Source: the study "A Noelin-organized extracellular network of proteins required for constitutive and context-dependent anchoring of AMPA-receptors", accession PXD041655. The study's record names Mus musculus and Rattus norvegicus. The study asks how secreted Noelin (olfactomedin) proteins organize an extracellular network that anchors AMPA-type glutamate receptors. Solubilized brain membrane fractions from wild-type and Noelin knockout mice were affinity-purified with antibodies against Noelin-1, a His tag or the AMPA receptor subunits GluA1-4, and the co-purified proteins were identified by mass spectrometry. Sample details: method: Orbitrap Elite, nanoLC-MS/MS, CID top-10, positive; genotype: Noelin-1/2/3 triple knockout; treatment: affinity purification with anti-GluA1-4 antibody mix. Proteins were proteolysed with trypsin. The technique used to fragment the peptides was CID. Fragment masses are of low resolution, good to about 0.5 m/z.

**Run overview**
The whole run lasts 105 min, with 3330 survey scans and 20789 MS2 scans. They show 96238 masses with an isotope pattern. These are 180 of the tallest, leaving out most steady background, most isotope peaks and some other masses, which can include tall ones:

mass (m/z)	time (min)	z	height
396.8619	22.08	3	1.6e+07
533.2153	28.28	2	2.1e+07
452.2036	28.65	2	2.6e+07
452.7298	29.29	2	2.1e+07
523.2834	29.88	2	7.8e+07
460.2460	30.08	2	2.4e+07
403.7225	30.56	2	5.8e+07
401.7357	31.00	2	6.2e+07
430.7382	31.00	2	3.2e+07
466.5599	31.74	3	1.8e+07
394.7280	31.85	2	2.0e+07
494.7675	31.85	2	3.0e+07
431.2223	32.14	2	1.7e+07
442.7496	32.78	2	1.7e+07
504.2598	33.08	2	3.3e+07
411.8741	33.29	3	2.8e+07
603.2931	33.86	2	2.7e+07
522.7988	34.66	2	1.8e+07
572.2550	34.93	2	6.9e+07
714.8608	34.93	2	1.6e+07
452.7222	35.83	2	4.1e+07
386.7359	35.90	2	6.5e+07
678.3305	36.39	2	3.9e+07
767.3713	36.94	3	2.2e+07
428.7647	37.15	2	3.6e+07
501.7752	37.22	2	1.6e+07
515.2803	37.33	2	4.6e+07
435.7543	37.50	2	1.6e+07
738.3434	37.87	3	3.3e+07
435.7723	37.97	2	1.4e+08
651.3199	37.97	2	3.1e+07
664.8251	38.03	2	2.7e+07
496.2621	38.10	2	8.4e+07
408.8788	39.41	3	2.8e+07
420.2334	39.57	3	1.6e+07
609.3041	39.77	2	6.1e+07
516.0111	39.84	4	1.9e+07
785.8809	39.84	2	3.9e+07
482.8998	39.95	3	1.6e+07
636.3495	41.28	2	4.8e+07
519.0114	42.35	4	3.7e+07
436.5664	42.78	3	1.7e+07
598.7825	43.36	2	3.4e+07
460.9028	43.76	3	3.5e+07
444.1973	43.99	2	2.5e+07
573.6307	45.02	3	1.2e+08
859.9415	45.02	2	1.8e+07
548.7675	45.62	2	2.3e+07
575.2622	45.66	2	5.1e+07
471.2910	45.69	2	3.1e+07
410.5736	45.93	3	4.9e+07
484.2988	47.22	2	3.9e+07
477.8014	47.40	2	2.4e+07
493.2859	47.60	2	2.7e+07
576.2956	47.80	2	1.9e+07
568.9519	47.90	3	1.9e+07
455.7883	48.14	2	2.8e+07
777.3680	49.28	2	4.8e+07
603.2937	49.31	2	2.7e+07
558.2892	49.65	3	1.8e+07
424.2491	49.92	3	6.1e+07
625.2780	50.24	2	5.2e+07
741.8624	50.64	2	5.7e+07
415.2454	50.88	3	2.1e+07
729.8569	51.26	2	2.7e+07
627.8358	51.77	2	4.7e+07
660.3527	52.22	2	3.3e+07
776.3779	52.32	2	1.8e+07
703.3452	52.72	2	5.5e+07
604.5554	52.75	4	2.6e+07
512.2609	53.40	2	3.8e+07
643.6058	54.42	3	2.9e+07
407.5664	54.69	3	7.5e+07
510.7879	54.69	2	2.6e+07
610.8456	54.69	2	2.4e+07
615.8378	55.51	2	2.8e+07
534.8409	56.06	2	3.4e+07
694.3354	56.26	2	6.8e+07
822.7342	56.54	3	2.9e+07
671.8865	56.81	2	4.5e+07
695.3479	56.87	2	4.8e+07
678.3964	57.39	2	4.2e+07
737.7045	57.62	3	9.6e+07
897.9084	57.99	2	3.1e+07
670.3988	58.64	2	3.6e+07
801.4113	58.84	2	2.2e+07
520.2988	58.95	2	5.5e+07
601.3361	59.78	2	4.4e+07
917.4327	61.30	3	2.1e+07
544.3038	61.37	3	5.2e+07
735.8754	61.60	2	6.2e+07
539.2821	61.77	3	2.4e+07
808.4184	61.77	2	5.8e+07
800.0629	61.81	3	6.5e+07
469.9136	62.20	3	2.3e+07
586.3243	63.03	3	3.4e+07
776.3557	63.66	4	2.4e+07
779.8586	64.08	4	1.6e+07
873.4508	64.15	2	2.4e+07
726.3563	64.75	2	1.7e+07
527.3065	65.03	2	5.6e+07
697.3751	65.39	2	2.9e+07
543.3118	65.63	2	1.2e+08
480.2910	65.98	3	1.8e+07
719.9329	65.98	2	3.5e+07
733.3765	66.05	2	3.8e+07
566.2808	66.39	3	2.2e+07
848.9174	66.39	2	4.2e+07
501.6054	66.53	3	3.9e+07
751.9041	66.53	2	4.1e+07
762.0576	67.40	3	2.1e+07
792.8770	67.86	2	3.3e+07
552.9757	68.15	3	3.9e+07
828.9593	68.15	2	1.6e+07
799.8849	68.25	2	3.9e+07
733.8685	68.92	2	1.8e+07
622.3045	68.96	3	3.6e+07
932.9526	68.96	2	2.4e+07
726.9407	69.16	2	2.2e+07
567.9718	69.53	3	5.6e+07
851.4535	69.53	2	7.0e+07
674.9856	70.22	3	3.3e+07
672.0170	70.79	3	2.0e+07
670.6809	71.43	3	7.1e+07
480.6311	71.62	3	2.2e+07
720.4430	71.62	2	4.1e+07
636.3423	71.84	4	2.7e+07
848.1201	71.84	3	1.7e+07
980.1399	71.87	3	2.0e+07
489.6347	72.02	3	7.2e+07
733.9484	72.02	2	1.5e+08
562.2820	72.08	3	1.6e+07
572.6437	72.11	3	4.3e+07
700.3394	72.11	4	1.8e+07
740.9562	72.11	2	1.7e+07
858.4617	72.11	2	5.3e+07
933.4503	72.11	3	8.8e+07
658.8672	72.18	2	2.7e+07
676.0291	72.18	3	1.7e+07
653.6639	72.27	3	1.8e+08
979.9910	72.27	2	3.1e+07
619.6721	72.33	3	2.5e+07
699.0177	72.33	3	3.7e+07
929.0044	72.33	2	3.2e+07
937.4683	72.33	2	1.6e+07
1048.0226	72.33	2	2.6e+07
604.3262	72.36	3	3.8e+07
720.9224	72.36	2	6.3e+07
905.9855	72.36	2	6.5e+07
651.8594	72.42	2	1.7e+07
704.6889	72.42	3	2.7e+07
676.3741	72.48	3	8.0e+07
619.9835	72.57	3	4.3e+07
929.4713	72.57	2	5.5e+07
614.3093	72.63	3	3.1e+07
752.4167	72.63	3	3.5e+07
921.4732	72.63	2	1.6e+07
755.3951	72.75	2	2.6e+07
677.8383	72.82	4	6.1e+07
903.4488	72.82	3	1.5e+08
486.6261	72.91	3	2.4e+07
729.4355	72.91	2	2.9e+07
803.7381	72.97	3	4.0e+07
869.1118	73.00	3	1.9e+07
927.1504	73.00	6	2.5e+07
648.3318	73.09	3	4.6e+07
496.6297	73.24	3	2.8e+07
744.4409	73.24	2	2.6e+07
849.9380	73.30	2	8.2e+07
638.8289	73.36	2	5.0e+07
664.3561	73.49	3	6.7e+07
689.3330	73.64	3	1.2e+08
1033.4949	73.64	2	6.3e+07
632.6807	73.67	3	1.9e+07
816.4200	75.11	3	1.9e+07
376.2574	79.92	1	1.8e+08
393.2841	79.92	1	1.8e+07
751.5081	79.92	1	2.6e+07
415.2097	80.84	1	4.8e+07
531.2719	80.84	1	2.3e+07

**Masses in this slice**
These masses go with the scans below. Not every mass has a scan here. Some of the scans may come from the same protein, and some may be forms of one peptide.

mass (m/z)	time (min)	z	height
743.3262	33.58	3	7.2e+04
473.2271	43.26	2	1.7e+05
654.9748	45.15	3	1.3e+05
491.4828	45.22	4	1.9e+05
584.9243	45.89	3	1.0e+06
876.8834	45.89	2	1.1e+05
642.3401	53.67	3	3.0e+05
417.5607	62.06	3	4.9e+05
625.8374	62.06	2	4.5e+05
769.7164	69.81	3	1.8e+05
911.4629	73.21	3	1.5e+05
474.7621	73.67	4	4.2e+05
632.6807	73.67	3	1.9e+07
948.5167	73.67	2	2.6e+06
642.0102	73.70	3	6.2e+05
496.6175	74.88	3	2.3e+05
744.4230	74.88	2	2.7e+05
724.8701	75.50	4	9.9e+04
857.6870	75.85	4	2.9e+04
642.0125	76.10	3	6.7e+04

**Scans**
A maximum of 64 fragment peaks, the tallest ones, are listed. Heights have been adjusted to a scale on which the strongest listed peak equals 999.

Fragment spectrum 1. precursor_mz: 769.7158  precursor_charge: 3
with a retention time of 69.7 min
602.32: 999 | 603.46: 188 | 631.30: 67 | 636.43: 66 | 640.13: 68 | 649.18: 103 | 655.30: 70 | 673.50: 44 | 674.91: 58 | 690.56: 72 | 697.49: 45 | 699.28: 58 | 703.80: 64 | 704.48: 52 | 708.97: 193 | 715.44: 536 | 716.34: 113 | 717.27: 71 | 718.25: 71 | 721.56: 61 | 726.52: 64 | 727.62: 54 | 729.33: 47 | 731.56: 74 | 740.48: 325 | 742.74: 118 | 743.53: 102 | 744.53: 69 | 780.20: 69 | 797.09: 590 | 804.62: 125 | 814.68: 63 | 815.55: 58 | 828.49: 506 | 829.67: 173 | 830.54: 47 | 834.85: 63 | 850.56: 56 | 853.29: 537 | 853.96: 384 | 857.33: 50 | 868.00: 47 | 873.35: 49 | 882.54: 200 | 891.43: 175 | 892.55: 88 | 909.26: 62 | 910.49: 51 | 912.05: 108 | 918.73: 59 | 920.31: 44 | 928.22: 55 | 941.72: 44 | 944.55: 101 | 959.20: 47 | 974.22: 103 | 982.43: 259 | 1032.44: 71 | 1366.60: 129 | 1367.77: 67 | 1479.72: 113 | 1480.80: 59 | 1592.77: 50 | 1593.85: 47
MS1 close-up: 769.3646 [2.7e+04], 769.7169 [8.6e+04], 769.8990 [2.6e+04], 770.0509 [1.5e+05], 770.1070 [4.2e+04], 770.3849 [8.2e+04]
Match: VYEGSILEADC[+71.0371]DILIPAASEK
Assignment confidence: 40%
Other contenders: none
Fragment ions: y6 at 602.32, y6 isotope at 603.46, b6-H2O at 631.30, b6 at 649.18, y12++ at 673.50, b12-H2O++ at 674.91, y7-H2O at 697.49, y13++ at 708.97, y7 at 715.44, y7 isotope at 716.34, b13++ at 740.48, b14++ at 797.09, y8 at 828.49, y8 isotope at 829.67, b15++ at 853.29, b8-H2O at 873.35, b8 at 891.43, b8 isotope at 892.55, y9 at 941.72, b9-H2O at 944.55, b12 at 1366.60, b12 isotope at 1367.77, b13 at 1479.72, b13 isotope at 1480.80, b14 at 1592.77, b14 isotope at 1593.85

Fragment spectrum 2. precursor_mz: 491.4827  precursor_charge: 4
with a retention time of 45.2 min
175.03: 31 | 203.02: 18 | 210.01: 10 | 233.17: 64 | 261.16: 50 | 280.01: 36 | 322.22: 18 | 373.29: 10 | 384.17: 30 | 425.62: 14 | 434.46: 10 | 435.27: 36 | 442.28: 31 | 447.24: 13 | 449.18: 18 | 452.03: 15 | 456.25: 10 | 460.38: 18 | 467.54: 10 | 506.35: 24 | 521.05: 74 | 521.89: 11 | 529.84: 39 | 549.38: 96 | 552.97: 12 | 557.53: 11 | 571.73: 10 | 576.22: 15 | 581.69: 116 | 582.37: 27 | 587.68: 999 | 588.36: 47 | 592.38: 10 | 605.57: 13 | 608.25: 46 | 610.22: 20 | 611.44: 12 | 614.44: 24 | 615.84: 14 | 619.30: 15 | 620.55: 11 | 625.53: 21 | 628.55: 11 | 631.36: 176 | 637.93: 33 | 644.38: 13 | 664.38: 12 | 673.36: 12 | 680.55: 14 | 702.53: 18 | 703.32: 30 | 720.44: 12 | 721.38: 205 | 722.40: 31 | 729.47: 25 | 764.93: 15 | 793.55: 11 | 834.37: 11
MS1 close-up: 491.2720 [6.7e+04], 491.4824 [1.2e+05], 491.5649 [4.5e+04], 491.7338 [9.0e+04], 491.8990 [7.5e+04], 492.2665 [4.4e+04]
Match: AMDNKETDQHC[+71.0371]LALFR
Assignment confidence: 65%
Other contenders: none
Fragment ions: y3 at 435.27, y4 at 506.35, y8++ at 529.84, y13+++ at 549.38, y14-H2O+++ at 581.69, y9++ or y14+++ at 587.68, y15+++ at 631.36, y10++ at 637.93, b12++ at 729.47

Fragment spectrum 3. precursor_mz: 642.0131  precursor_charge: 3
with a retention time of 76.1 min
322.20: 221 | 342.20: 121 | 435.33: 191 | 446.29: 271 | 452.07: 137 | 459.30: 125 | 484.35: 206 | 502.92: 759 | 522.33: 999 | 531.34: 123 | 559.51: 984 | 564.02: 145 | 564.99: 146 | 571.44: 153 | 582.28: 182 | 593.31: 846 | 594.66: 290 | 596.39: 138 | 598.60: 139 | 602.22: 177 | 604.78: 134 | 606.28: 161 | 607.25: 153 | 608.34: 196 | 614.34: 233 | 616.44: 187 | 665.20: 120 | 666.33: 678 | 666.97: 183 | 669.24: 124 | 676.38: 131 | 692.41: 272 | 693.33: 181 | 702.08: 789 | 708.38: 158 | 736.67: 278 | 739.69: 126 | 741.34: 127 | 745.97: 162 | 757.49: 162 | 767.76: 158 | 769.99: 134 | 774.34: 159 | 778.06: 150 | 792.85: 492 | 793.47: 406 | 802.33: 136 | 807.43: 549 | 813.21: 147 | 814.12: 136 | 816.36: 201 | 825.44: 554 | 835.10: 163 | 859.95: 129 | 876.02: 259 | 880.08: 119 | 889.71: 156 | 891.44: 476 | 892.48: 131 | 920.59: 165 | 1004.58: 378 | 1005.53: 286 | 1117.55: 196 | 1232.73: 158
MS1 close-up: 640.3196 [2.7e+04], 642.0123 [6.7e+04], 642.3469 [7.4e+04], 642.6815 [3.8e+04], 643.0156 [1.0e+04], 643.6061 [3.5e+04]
Match: [+27.9949]-LGQHIENALLDVASLFR
Assignment confidence: 45%
Other contenders: none
Fragment ions: y2 at 322.20, y3 at 435.33, b8++ or b4-H2O at 446.29, b9++ at 502.92, y4 at 522.33, b10++ at 559.51, y5 at 593.31, b12++ at 666.33, y6 at 692.41, b13++ at 702.08, b7-H2O or b15++ at 802.33, y7 at 807.43, b8 at 891.44, b8 isotope at 892.48, y8 at 920.59, b9 at 1004.58, b9 isotope at 1005.53, b10 at 1117.55, b11 at 1232.73

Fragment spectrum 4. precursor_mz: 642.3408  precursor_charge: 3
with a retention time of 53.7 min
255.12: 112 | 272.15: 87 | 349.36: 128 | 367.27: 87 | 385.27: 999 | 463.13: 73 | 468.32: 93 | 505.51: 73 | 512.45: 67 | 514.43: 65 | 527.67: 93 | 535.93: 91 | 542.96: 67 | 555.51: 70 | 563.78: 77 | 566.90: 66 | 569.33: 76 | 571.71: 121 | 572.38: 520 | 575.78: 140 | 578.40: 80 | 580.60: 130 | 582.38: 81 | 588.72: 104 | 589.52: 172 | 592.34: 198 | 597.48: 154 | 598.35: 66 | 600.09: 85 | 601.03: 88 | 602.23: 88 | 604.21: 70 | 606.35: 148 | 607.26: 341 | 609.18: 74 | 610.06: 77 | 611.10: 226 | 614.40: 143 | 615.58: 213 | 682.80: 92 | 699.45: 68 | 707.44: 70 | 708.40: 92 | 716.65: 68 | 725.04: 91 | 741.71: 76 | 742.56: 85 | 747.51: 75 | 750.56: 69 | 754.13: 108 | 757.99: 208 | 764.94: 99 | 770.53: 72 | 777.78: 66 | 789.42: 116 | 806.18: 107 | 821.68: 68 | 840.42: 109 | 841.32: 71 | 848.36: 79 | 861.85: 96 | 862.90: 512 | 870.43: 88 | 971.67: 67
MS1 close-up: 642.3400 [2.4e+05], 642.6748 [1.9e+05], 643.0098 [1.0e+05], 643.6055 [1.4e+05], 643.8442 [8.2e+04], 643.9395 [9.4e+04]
Match: no reliable match

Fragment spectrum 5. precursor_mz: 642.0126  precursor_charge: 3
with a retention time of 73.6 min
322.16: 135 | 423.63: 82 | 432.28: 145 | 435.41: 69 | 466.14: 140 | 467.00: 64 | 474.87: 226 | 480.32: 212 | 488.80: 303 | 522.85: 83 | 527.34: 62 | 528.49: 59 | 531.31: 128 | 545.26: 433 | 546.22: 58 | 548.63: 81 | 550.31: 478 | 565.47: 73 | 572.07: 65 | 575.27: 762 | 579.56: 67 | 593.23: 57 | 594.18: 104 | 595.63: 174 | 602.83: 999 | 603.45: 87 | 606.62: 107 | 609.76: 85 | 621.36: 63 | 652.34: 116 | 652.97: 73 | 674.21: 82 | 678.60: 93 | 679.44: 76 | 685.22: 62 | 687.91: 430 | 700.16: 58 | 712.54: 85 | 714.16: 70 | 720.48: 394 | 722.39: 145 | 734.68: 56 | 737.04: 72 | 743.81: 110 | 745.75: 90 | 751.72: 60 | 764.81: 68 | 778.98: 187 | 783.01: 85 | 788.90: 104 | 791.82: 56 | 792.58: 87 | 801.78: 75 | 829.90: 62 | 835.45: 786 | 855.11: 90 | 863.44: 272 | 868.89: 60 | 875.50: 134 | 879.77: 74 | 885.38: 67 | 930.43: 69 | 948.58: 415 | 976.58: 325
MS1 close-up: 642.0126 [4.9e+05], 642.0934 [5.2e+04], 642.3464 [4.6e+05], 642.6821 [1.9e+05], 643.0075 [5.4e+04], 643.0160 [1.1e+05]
Match: LGQHIENALLDVAS[+27.9949]LFR
Assignment confidence: 90%
Other contenders: none
Fragment ions: y2 at 322.16, b8++ at 432.28, y3 at 435.41, y8++ at 474.87, b9++ at 488.80, y9++ or b5-H2O at 531.31, b10++ at 545.26, y4 at 550.31, b11++ at 602.83, y5 at 621.36, b12++ at 652.34, b13++ at 687.91, y6 at 720.48, b14++ at 745.75, y7 at 835.45, b8 at 863.44, b16++ at 875.50, y8 at 948.58, b9 at 976.58

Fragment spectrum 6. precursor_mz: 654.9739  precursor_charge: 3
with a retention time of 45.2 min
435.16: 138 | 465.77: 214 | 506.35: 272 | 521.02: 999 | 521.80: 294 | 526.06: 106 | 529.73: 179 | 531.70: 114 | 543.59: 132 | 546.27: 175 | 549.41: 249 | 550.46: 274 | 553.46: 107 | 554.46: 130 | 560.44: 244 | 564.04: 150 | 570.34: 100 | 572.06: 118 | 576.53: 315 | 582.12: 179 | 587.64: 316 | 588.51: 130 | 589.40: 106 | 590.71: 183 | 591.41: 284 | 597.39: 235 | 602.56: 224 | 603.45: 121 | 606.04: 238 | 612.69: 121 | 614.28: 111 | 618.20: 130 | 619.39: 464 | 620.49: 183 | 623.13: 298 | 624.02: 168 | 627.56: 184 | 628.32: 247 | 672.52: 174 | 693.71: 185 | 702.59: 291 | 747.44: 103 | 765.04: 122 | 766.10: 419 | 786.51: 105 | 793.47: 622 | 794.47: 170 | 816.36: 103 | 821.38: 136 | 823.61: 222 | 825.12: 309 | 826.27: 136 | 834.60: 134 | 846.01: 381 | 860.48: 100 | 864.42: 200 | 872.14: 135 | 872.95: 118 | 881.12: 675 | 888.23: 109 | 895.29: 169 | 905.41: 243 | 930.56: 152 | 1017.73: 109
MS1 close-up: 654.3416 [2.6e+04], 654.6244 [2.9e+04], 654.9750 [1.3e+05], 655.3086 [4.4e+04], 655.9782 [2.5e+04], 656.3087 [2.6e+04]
Match: AMDNKETDQHC[+71.0371]LALFR
Assignment confidence: 90%
Other contenders: none
Fragment ions: y4 at 506.35, y8++ at 529.73, y9++ or y14+++ at 587.64, y5 at 619.39, y5 isotope at 620.49, y11++ at 702.59, b13++ at 765.04, y6 at 793.47, y6 isotope at 794.47, b14++ at 821.38, y13++ at 823.61, y14++ at 881.12, b8 at 905.41, y7 at 930.56

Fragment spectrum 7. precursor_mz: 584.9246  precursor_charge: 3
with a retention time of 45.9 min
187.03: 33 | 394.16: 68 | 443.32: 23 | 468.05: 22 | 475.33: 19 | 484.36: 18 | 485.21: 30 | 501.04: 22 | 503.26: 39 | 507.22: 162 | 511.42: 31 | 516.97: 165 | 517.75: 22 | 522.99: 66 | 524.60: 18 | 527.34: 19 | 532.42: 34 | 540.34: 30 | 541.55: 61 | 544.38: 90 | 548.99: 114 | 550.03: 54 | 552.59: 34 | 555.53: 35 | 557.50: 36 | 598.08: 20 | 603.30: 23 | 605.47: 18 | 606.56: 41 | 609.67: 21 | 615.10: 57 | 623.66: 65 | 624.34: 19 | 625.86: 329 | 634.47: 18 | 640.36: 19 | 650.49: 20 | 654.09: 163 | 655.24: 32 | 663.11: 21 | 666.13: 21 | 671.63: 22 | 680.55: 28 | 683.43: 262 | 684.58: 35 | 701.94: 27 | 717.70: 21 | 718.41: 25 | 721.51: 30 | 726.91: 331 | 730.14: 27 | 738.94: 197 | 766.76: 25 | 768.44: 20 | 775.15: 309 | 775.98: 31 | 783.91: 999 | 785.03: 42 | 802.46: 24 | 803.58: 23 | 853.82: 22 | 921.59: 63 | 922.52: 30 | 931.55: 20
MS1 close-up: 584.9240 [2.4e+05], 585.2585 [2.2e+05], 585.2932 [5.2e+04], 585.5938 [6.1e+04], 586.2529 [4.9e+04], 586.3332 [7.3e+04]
Match: GENSDYRYNFLSC[+57.0215]K
Assignment confidence: 99%
Other contenders: none
Fragment ions: b2 at 187.03, y3 at 394.16, b5 at 503.26, y4 at 507.22, y12-H2O+++ at 516.97, y8++ at 544.38, y9++ at 625.86, y5 at 654.09, y5 isotope at 655.24, b6 at 666.13, y10++ at 683.43, y11++ at 726.91, y12++ at 783.91

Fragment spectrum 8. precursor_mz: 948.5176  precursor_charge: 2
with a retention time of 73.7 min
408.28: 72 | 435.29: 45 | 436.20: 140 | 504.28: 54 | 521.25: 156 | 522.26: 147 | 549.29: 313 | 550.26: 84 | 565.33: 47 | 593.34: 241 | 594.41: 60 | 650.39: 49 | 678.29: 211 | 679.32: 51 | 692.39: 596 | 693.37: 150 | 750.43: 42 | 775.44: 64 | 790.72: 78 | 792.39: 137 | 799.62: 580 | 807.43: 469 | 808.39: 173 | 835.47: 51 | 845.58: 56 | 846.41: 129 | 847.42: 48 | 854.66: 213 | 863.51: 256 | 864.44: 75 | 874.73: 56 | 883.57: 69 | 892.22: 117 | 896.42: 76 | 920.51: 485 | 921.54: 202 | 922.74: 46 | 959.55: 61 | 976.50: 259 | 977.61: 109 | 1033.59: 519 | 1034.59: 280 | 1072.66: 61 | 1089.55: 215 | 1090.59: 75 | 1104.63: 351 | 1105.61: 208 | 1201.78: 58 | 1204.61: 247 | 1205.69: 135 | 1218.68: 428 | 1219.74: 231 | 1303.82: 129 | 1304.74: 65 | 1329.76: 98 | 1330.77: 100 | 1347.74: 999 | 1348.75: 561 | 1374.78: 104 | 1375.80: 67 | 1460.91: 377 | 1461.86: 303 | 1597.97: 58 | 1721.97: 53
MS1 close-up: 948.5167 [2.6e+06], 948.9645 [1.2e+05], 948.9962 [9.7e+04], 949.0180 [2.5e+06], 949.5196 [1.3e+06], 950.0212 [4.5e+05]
Relative to scan 5, the neutral mass is about 28.00 Da lighter. Recurring here: scan 5's b9 and y3. Shifted by that mass: that scan's y4 to 522.26, y5 to 593.34, y6 to 692.39, y7 to 807.43, y8 to 920.51.
Match: LGQHIENALLDVASLFR
Assignment confidence: 99%
Other contenders: none
Fragment ions: a4 at 408.28, y3 at 435.29, b4 at 436.20, y4-H2O at 504.28, a5 at 521.25, y4 at 522.26, b5 at 549.29, b5 isotope at 550.26, y5 at 593.34, y5 isotope at 594.41, a6 at 650.39, b6 at 678.29, b6 isotope at 679.32, y6 at 692.39, y6 isotope at 693.37, b7-NH3 at 775.44, b7 at 792.39, y14++ at 799.62, y7 at 807.43, y7 isotope at 808.39, a8 at 835.47, b8-NH3 at 846.41, b8-NH3 isotope at 847.42, y15-H2O++ at 854.66, b8 or y15++ at 863.51, y16++ at 892.22, y8 at 920.51, y8 isotope at 921.54, b9-NH3 at 959.55, b9 at 976.50, b9 isotope at 977.61, y9 at 1033.59, y9 isotope at 1034.59, b10-NH3 at 1072.66, b10 at 1089.55, b10 isotope at 1090.59, y10 at 1104.63, y10 isotope at 1105.61, y11-NH3 at 1201.78, b11 at 1204.61, b11 isotope at 1205.69, y11 at 1218.68, y11 isotope at 1219.74, b12 at 1303.82, b12 isotope at 1304.74, y12-H2O at 1329.76, y12-NH3 at 1330.77, y12 at 1347.74, y12 isotope at 1348.75, b13 at 1374.78, b13 isotope at 1375.80, y13 at 1460.91, y14 at 1597.97, b16 at 1721.97

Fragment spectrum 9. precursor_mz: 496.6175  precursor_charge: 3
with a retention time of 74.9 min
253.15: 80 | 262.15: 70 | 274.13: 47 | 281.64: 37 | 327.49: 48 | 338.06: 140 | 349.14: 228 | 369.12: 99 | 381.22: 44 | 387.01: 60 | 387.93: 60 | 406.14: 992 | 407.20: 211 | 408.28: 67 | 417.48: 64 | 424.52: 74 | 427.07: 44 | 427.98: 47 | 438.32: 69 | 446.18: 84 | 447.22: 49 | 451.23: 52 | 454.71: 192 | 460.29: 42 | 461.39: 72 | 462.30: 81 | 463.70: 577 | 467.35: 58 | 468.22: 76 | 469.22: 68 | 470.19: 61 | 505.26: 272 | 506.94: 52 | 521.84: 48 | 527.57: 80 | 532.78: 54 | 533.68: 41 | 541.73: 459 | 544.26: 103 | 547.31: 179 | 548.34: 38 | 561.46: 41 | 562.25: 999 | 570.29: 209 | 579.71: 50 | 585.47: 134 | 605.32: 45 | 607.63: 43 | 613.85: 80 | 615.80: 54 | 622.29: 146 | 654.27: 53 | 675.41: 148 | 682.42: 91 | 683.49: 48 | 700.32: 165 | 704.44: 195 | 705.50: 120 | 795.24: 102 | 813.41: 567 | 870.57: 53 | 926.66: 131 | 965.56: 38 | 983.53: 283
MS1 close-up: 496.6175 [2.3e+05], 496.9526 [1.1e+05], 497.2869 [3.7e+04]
Match: N[+0.9840]GTIISIILGVGSSR
Assignment confidence: 98%
Other contenders: none
Fragment ions: y5++ at 253.15, y2 at 262.15, b3 at 274.13, y6++ at 281.64, y7++ at 338.06, y3 at 349.14, b4-H2O at 369.12, y4 at 406.14, y9++ at 451.23, b9-H2O++ at 454.71, b9++ at 463.70, y5 at 505.26, b11++ at 541.73, y6-H2O at 544.26, y6 at 562.25, b12++ or b6-NH3 at 570.29, b13++ at 613.85, y7 at 675.41, b7 at 700.32, b8 at 813.41, b9 at 926.66, b10-H2O at 965.56, b10 at 983.53

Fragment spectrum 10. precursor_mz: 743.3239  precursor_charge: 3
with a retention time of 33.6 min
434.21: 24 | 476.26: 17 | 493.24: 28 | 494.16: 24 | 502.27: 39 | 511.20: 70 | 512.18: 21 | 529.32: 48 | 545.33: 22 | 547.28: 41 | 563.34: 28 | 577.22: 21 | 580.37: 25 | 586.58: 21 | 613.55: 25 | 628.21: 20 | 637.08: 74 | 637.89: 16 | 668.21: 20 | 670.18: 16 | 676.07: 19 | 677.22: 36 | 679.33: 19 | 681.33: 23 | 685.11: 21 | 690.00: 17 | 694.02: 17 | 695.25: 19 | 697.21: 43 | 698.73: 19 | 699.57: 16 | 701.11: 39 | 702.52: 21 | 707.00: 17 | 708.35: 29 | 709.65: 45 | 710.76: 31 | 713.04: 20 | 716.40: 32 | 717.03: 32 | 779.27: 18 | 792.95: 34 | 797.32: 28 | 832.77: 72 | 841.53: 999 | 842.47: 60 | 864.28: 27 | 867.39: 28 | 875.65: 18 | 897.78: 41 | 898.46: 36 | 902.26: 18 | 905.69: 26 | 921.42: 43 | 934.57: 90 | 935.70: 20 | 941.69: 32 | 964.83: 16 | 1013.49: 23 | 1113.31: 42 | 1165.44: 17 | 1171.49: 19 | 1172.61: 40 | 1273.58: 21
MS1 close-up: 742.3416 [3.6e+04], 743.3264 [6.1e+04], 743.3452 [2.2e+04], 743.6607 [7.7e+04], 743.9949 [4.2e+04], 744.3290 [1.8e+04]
Match: GSTTSIPSPQSDGGDPNQPDDR
Assignment confidence: 90%
Other contenders: none
Fragment ions: b5 at 434.21, y4 at 502.27, b6-H2O at 529.32, b6 at 547.28, y15++ at 792.95, y7 or y16++ at 841.53, y18++ at 941.69, y9 at 1013.49

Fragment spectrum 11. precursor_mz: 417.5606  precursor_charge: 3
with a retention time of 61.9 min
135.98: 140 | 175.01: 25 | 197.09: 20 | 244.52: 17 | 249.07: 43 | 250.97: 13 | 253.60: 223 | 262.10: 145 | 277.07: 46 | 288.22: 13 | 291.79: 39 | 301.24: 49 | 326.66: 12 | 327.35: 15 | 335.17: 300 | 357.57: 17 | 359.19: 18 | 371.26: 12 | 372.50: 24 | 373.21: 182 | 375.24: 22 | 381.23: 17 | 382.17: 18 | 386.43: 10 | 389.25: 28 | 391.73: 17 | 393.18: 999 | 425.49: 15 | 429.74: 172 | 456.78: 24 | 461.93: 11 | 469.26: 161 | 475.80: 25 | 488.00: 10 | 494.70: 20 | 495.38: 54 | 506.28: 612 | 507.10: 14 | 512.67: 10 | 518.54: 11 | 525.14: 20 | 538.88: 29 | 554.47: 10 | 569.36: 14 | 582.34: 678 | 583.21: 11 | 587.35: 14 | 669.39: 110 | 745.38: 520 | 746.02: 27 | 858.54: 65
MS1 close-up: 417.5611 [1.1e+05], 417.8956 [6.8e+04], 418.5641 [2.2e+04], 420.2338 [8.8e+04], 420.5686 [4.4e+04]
Match: HLFALYIMSR
Assignment confidence: 99%
Other contenders: none
Fragment ions: immonium Y at 135.98, y1 at 175.01, y4++ at 253.60, y2 at 262.10, b5++ at 291.79, y5++ at 335.17, b6++ at 373.21, y3-H2O at 375.24, y3 at 393.18, b7++ at 429.74, b4 at 469.26, b8++ at 495.38, y4 at 506.28, y4 isotope at 507.10, b9++ at 538.88, b5 at 582.34, b5 isotope at 583.21, y5 at 669.39, b6 at 745.38, b7 at 858.54

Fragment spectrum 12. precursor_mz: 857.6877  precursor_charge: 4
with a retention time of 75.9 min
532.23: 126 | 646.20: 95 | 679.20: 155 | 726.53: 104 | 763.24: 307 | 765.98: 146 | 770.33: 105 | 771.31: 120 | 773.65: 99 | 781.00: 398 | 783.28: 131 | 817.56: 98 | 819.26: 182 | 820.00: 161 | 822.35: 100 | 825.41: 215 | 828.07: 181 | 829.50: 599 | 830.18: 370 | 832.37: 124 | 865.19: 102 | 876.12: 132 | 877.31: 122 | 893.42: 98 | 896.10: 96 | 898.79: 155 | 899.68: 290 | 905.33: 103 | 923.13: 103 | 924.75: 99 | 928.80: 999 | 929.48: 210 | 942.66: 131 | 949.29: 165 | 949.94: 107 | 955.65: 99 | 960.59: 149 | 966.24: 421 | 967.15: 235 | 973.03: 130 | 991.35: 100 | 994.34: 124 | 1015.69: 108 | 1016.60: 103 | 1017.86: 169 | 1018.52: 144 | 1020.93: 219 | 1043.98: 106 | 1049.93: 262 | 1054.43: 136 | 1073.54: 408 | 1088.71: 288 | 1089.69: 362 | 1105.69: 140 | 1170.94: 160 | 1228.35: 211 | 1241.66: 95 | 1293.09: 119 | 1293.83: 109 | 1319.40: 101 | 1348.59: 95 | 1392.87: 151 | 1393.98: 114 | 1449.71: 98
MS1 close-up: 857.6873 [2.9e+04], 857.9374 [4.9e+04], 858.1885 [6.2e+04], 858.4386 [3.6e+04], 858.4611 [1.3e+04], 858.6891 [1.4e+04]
Match: LPASYLAQEDYAAHFLLGLIDDLQHC[+57.0215]LVNK
Assignment confidence: 99%
Other contenders: none
Fragment ions: b5 at 532.23, y13++ at 763.24, b14++ at 765.98, y6 at 770.33, y20+++ at 781.00, y15++ at 876.12, b16++ at 896.10, y24+++ at 928.80, y25+++ at 966.24, y28+++ at 1073.54, y20++ at 1170.94, y21++ at 1228.35, y10 at 1241.66, y12-H2O at 1449.71

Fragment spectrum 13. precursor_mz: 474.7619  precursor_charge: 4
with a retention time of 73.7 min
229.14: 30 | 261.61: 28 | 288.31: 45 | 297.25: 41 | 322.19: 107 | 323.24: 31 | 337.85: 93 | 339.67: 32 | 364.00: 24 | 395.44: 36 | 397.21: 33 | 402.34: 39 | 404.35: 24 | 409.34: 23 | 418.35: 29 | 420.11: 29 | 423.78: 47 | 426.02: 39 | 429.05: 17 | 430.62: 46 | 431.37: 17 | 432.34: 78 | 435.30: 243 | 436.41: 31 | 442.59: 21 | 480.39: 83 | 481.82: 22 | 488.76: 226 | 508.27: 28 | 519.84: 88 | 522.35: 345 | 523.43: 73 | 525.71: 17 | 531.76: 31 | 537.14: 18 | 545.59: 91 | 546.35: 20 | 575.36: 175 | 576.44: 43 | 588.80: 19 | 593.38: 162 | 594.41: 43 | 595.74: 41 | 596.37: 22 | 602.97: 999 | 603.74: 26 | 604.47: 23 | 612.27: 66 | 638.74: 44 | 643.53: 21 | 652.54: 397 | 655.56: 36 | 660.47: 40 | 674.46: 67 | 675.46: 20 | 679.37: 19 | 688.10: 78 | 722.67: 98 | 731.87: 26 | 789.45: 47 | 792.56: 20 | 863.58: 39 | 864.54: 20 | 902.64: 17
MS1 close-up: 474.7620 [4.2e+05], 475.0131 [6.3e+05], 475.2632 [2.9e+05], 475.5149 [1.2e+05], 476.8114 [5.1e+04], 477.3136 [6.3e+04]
The same neutral mass as scan 8, in a different charge state and at about the same time. Recurring here: scan 8's b7, y3, y4 and y5.
Match: LGQHIENALLDVASLFR
Assignment confidence: 99%
Other contenders: none
Fragment ions: y2 at 322.19, b8++ at 432.34, y3 at 435.30, b9++ at 488.76, y4 at 522.35, y4 isotope at 523.43, b10++ at 545.59, y5-H2O at 575.36, y5-H2O isotope at 576.44, y5 at 593.38, y5 isotope at 594.41, b11++ at 602.97, b12++ at 652.54, b14-H2O++ or y13-NH3++ at 722.67, y7-H2O at 789.45, b7 at 792.56

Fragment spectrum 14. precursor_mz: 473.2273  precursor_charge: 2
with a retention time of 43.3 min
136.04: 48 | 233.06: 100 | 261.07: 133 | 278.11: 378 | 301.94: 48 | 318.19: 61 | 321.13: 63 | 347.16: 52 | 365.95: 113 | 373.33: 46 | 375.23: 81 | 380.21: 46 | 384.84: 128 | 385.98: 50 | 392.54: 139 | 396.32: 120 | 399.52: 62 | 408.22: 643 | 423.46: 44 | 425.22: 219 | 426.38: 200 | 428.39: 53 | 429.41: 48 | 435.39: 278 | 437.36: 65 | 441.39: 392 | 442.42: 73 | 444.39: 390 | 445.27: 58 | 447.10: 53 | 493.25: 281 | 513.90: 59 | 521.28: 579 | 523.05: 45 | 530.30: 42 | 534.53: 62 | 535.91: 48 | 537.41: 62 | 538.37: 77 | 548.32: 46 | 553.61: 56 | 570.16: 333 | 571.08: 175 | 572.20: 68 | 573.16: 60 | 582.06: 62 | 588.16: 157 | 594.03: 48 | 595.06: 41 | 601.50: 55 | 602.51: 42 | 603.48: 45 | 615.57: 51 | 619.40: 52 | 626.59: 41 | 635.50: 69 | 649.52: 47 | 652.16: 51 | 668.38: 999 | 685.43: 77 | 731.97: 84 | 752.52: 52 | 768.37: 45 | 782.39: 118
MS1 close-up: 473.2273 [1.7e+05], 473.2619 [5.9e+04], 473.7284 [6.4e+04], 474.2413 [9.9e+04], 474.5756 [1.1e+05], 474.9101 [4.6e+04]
Match: YNFLSC[+71.0371]K
Assignment confidence: 75%
Other contenders: none
Fragment ions: b2-NH3 at 261.07, b2 at 278.11, y2 at 321.13, y3 at 408.22, b3 at 425.22, y4 at 521.28, b4 at 538.37, y5 at 668.38, y6 at 782.39

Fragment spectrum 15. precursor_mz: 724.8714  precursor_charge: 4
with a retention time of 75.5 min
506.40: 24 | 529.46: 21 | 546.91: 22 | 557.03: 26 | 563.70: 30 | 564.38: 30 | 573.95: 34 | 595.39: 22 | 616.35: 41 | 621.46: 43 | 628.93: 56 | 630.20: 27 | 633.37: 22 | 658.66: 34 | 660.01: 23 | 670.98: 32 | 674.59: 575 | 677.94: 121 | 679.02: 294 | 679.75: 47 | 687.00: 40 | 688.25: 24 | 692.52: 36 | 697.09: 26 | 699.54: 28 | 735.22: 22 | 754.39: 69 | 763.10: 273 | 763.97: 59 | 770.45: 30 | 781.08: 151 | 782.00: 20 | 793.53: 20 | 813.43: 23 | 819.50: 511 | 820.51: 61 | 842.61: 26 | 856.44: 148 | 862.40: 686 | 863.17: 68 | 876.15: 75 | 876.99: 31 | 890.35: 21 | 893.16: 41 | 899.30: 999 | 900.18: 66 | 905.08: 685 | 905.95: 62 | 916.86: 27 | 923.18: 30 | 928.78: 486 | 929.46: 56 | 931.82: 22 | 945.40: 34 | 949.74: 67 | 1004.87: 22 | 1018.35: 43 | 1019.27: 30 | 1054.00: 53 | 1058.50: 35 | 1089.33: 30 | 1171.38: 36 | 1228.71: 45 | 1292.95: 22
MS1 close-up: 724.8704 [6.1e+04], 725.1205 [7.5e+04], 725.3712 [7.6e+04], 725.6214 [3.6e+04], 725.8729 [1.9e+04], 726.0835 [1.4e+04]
Compared with scan 12, the neutral mass is about 531.27 Da lighter. Recurring here: scan 12's y6, y15++, y20+++ and y24+++.
Match: LAQEDYAAHFLLGLIDDLQHC[+57.0215]LVNK
Assignment confidence: 99%
Other contenders: none
Fragment ions: y5 at 633.37, y11++ or b12-H2O++ at 677.94, y13++ or b14-H2O++ at 763.10, y6 at 770.45, y20+++ at 781.08, y22-H2O+++ or y22-NH3+++ at 856.44, b8 at 862.40, y15++ at 876.15, y23+++ at 905.08, y24+++ at 928.78

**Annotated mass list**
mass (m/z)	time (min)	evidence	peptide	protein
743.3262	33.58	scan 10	GSTTSIPSPQSDGGDPNQPDDR	Mb21d2
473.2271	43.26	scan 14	YNFLSC[+71.0371]K (uncertain)	Cpt1c, if the peptide is right
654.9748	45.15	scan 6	AMDNKETDQHC[+71.0371]LALFR	Cpt1c
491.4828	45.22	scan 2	AMDNKETDQHC[+71.0371]LALFR (uncertain)	Cpt1c, if the peptide is right
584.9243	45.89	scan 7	GENSDYRYNFLSC[+57.0215]K	Cpt1c
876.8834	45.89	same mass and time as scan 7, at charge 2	GENSDYRYNFLSC[+57.0215]K	Cpt1c
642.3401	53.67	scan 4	unknown	-
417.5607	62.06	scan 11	HLFALYIMSR	Cpt1c
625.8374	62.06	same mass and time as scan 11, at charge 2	HLFALYIMSR	Cpt1c
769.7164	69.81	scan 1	VYEGSILEADC[+71.0371]DILIPAASEK (only a guess)	Glud1, if the peptide is right
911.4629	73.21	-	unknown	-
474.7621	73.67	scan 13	LGQHIENALLDVASLFR	Cpt1c
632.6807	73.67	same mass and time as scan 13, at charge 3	LGQHIENALLDVASLFR	Cpt1c
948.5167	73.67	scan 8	LGQHIENALLDVASLFR	Cpt1c
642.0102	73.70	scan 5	LGQHIENALLDVAS[+27.9949]LFR	Cpt1c
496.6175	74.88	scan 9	N[+0.9840]GTIISIILGVGSSR	Mb21d2
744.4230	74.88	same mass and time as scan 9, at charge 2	N[+0.9840]GTIISIILGVGSSR	Mb21d2
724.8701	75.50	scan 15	LAQEDYAAHFLLGLIDDLQHC[+57.0215]LVNK	Mb21d2
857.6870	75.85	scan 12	LPASYLAQEDYAAHFLLGLIDDLQHC[+57.0215]LVNK	Mb21d2
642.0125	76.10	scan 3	[+27.9949]-LGQHIENALLDVASLFR (only a guess)	Cpt1c, if the peptide is right

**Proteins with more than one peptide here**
- Scans 5, 6, 7, 8, 11 and 13: 4 peptides of Palmitoyl thioesterase CPT1C (Cpt1c, Q8BGD5). These scans cover residues 614-629, 651-660, 745-761 and 772-785 of its 798 residues. Scans 2, 3 and 14 may belong here too.
- Scans 9, 10, 12 and 15: 4 peptides of Nucleotidyltransferase MB21D2 (Mb21d2, Q8C525). These scans cover residues 153-167, 280-309 and 369-390 of its 428 residues.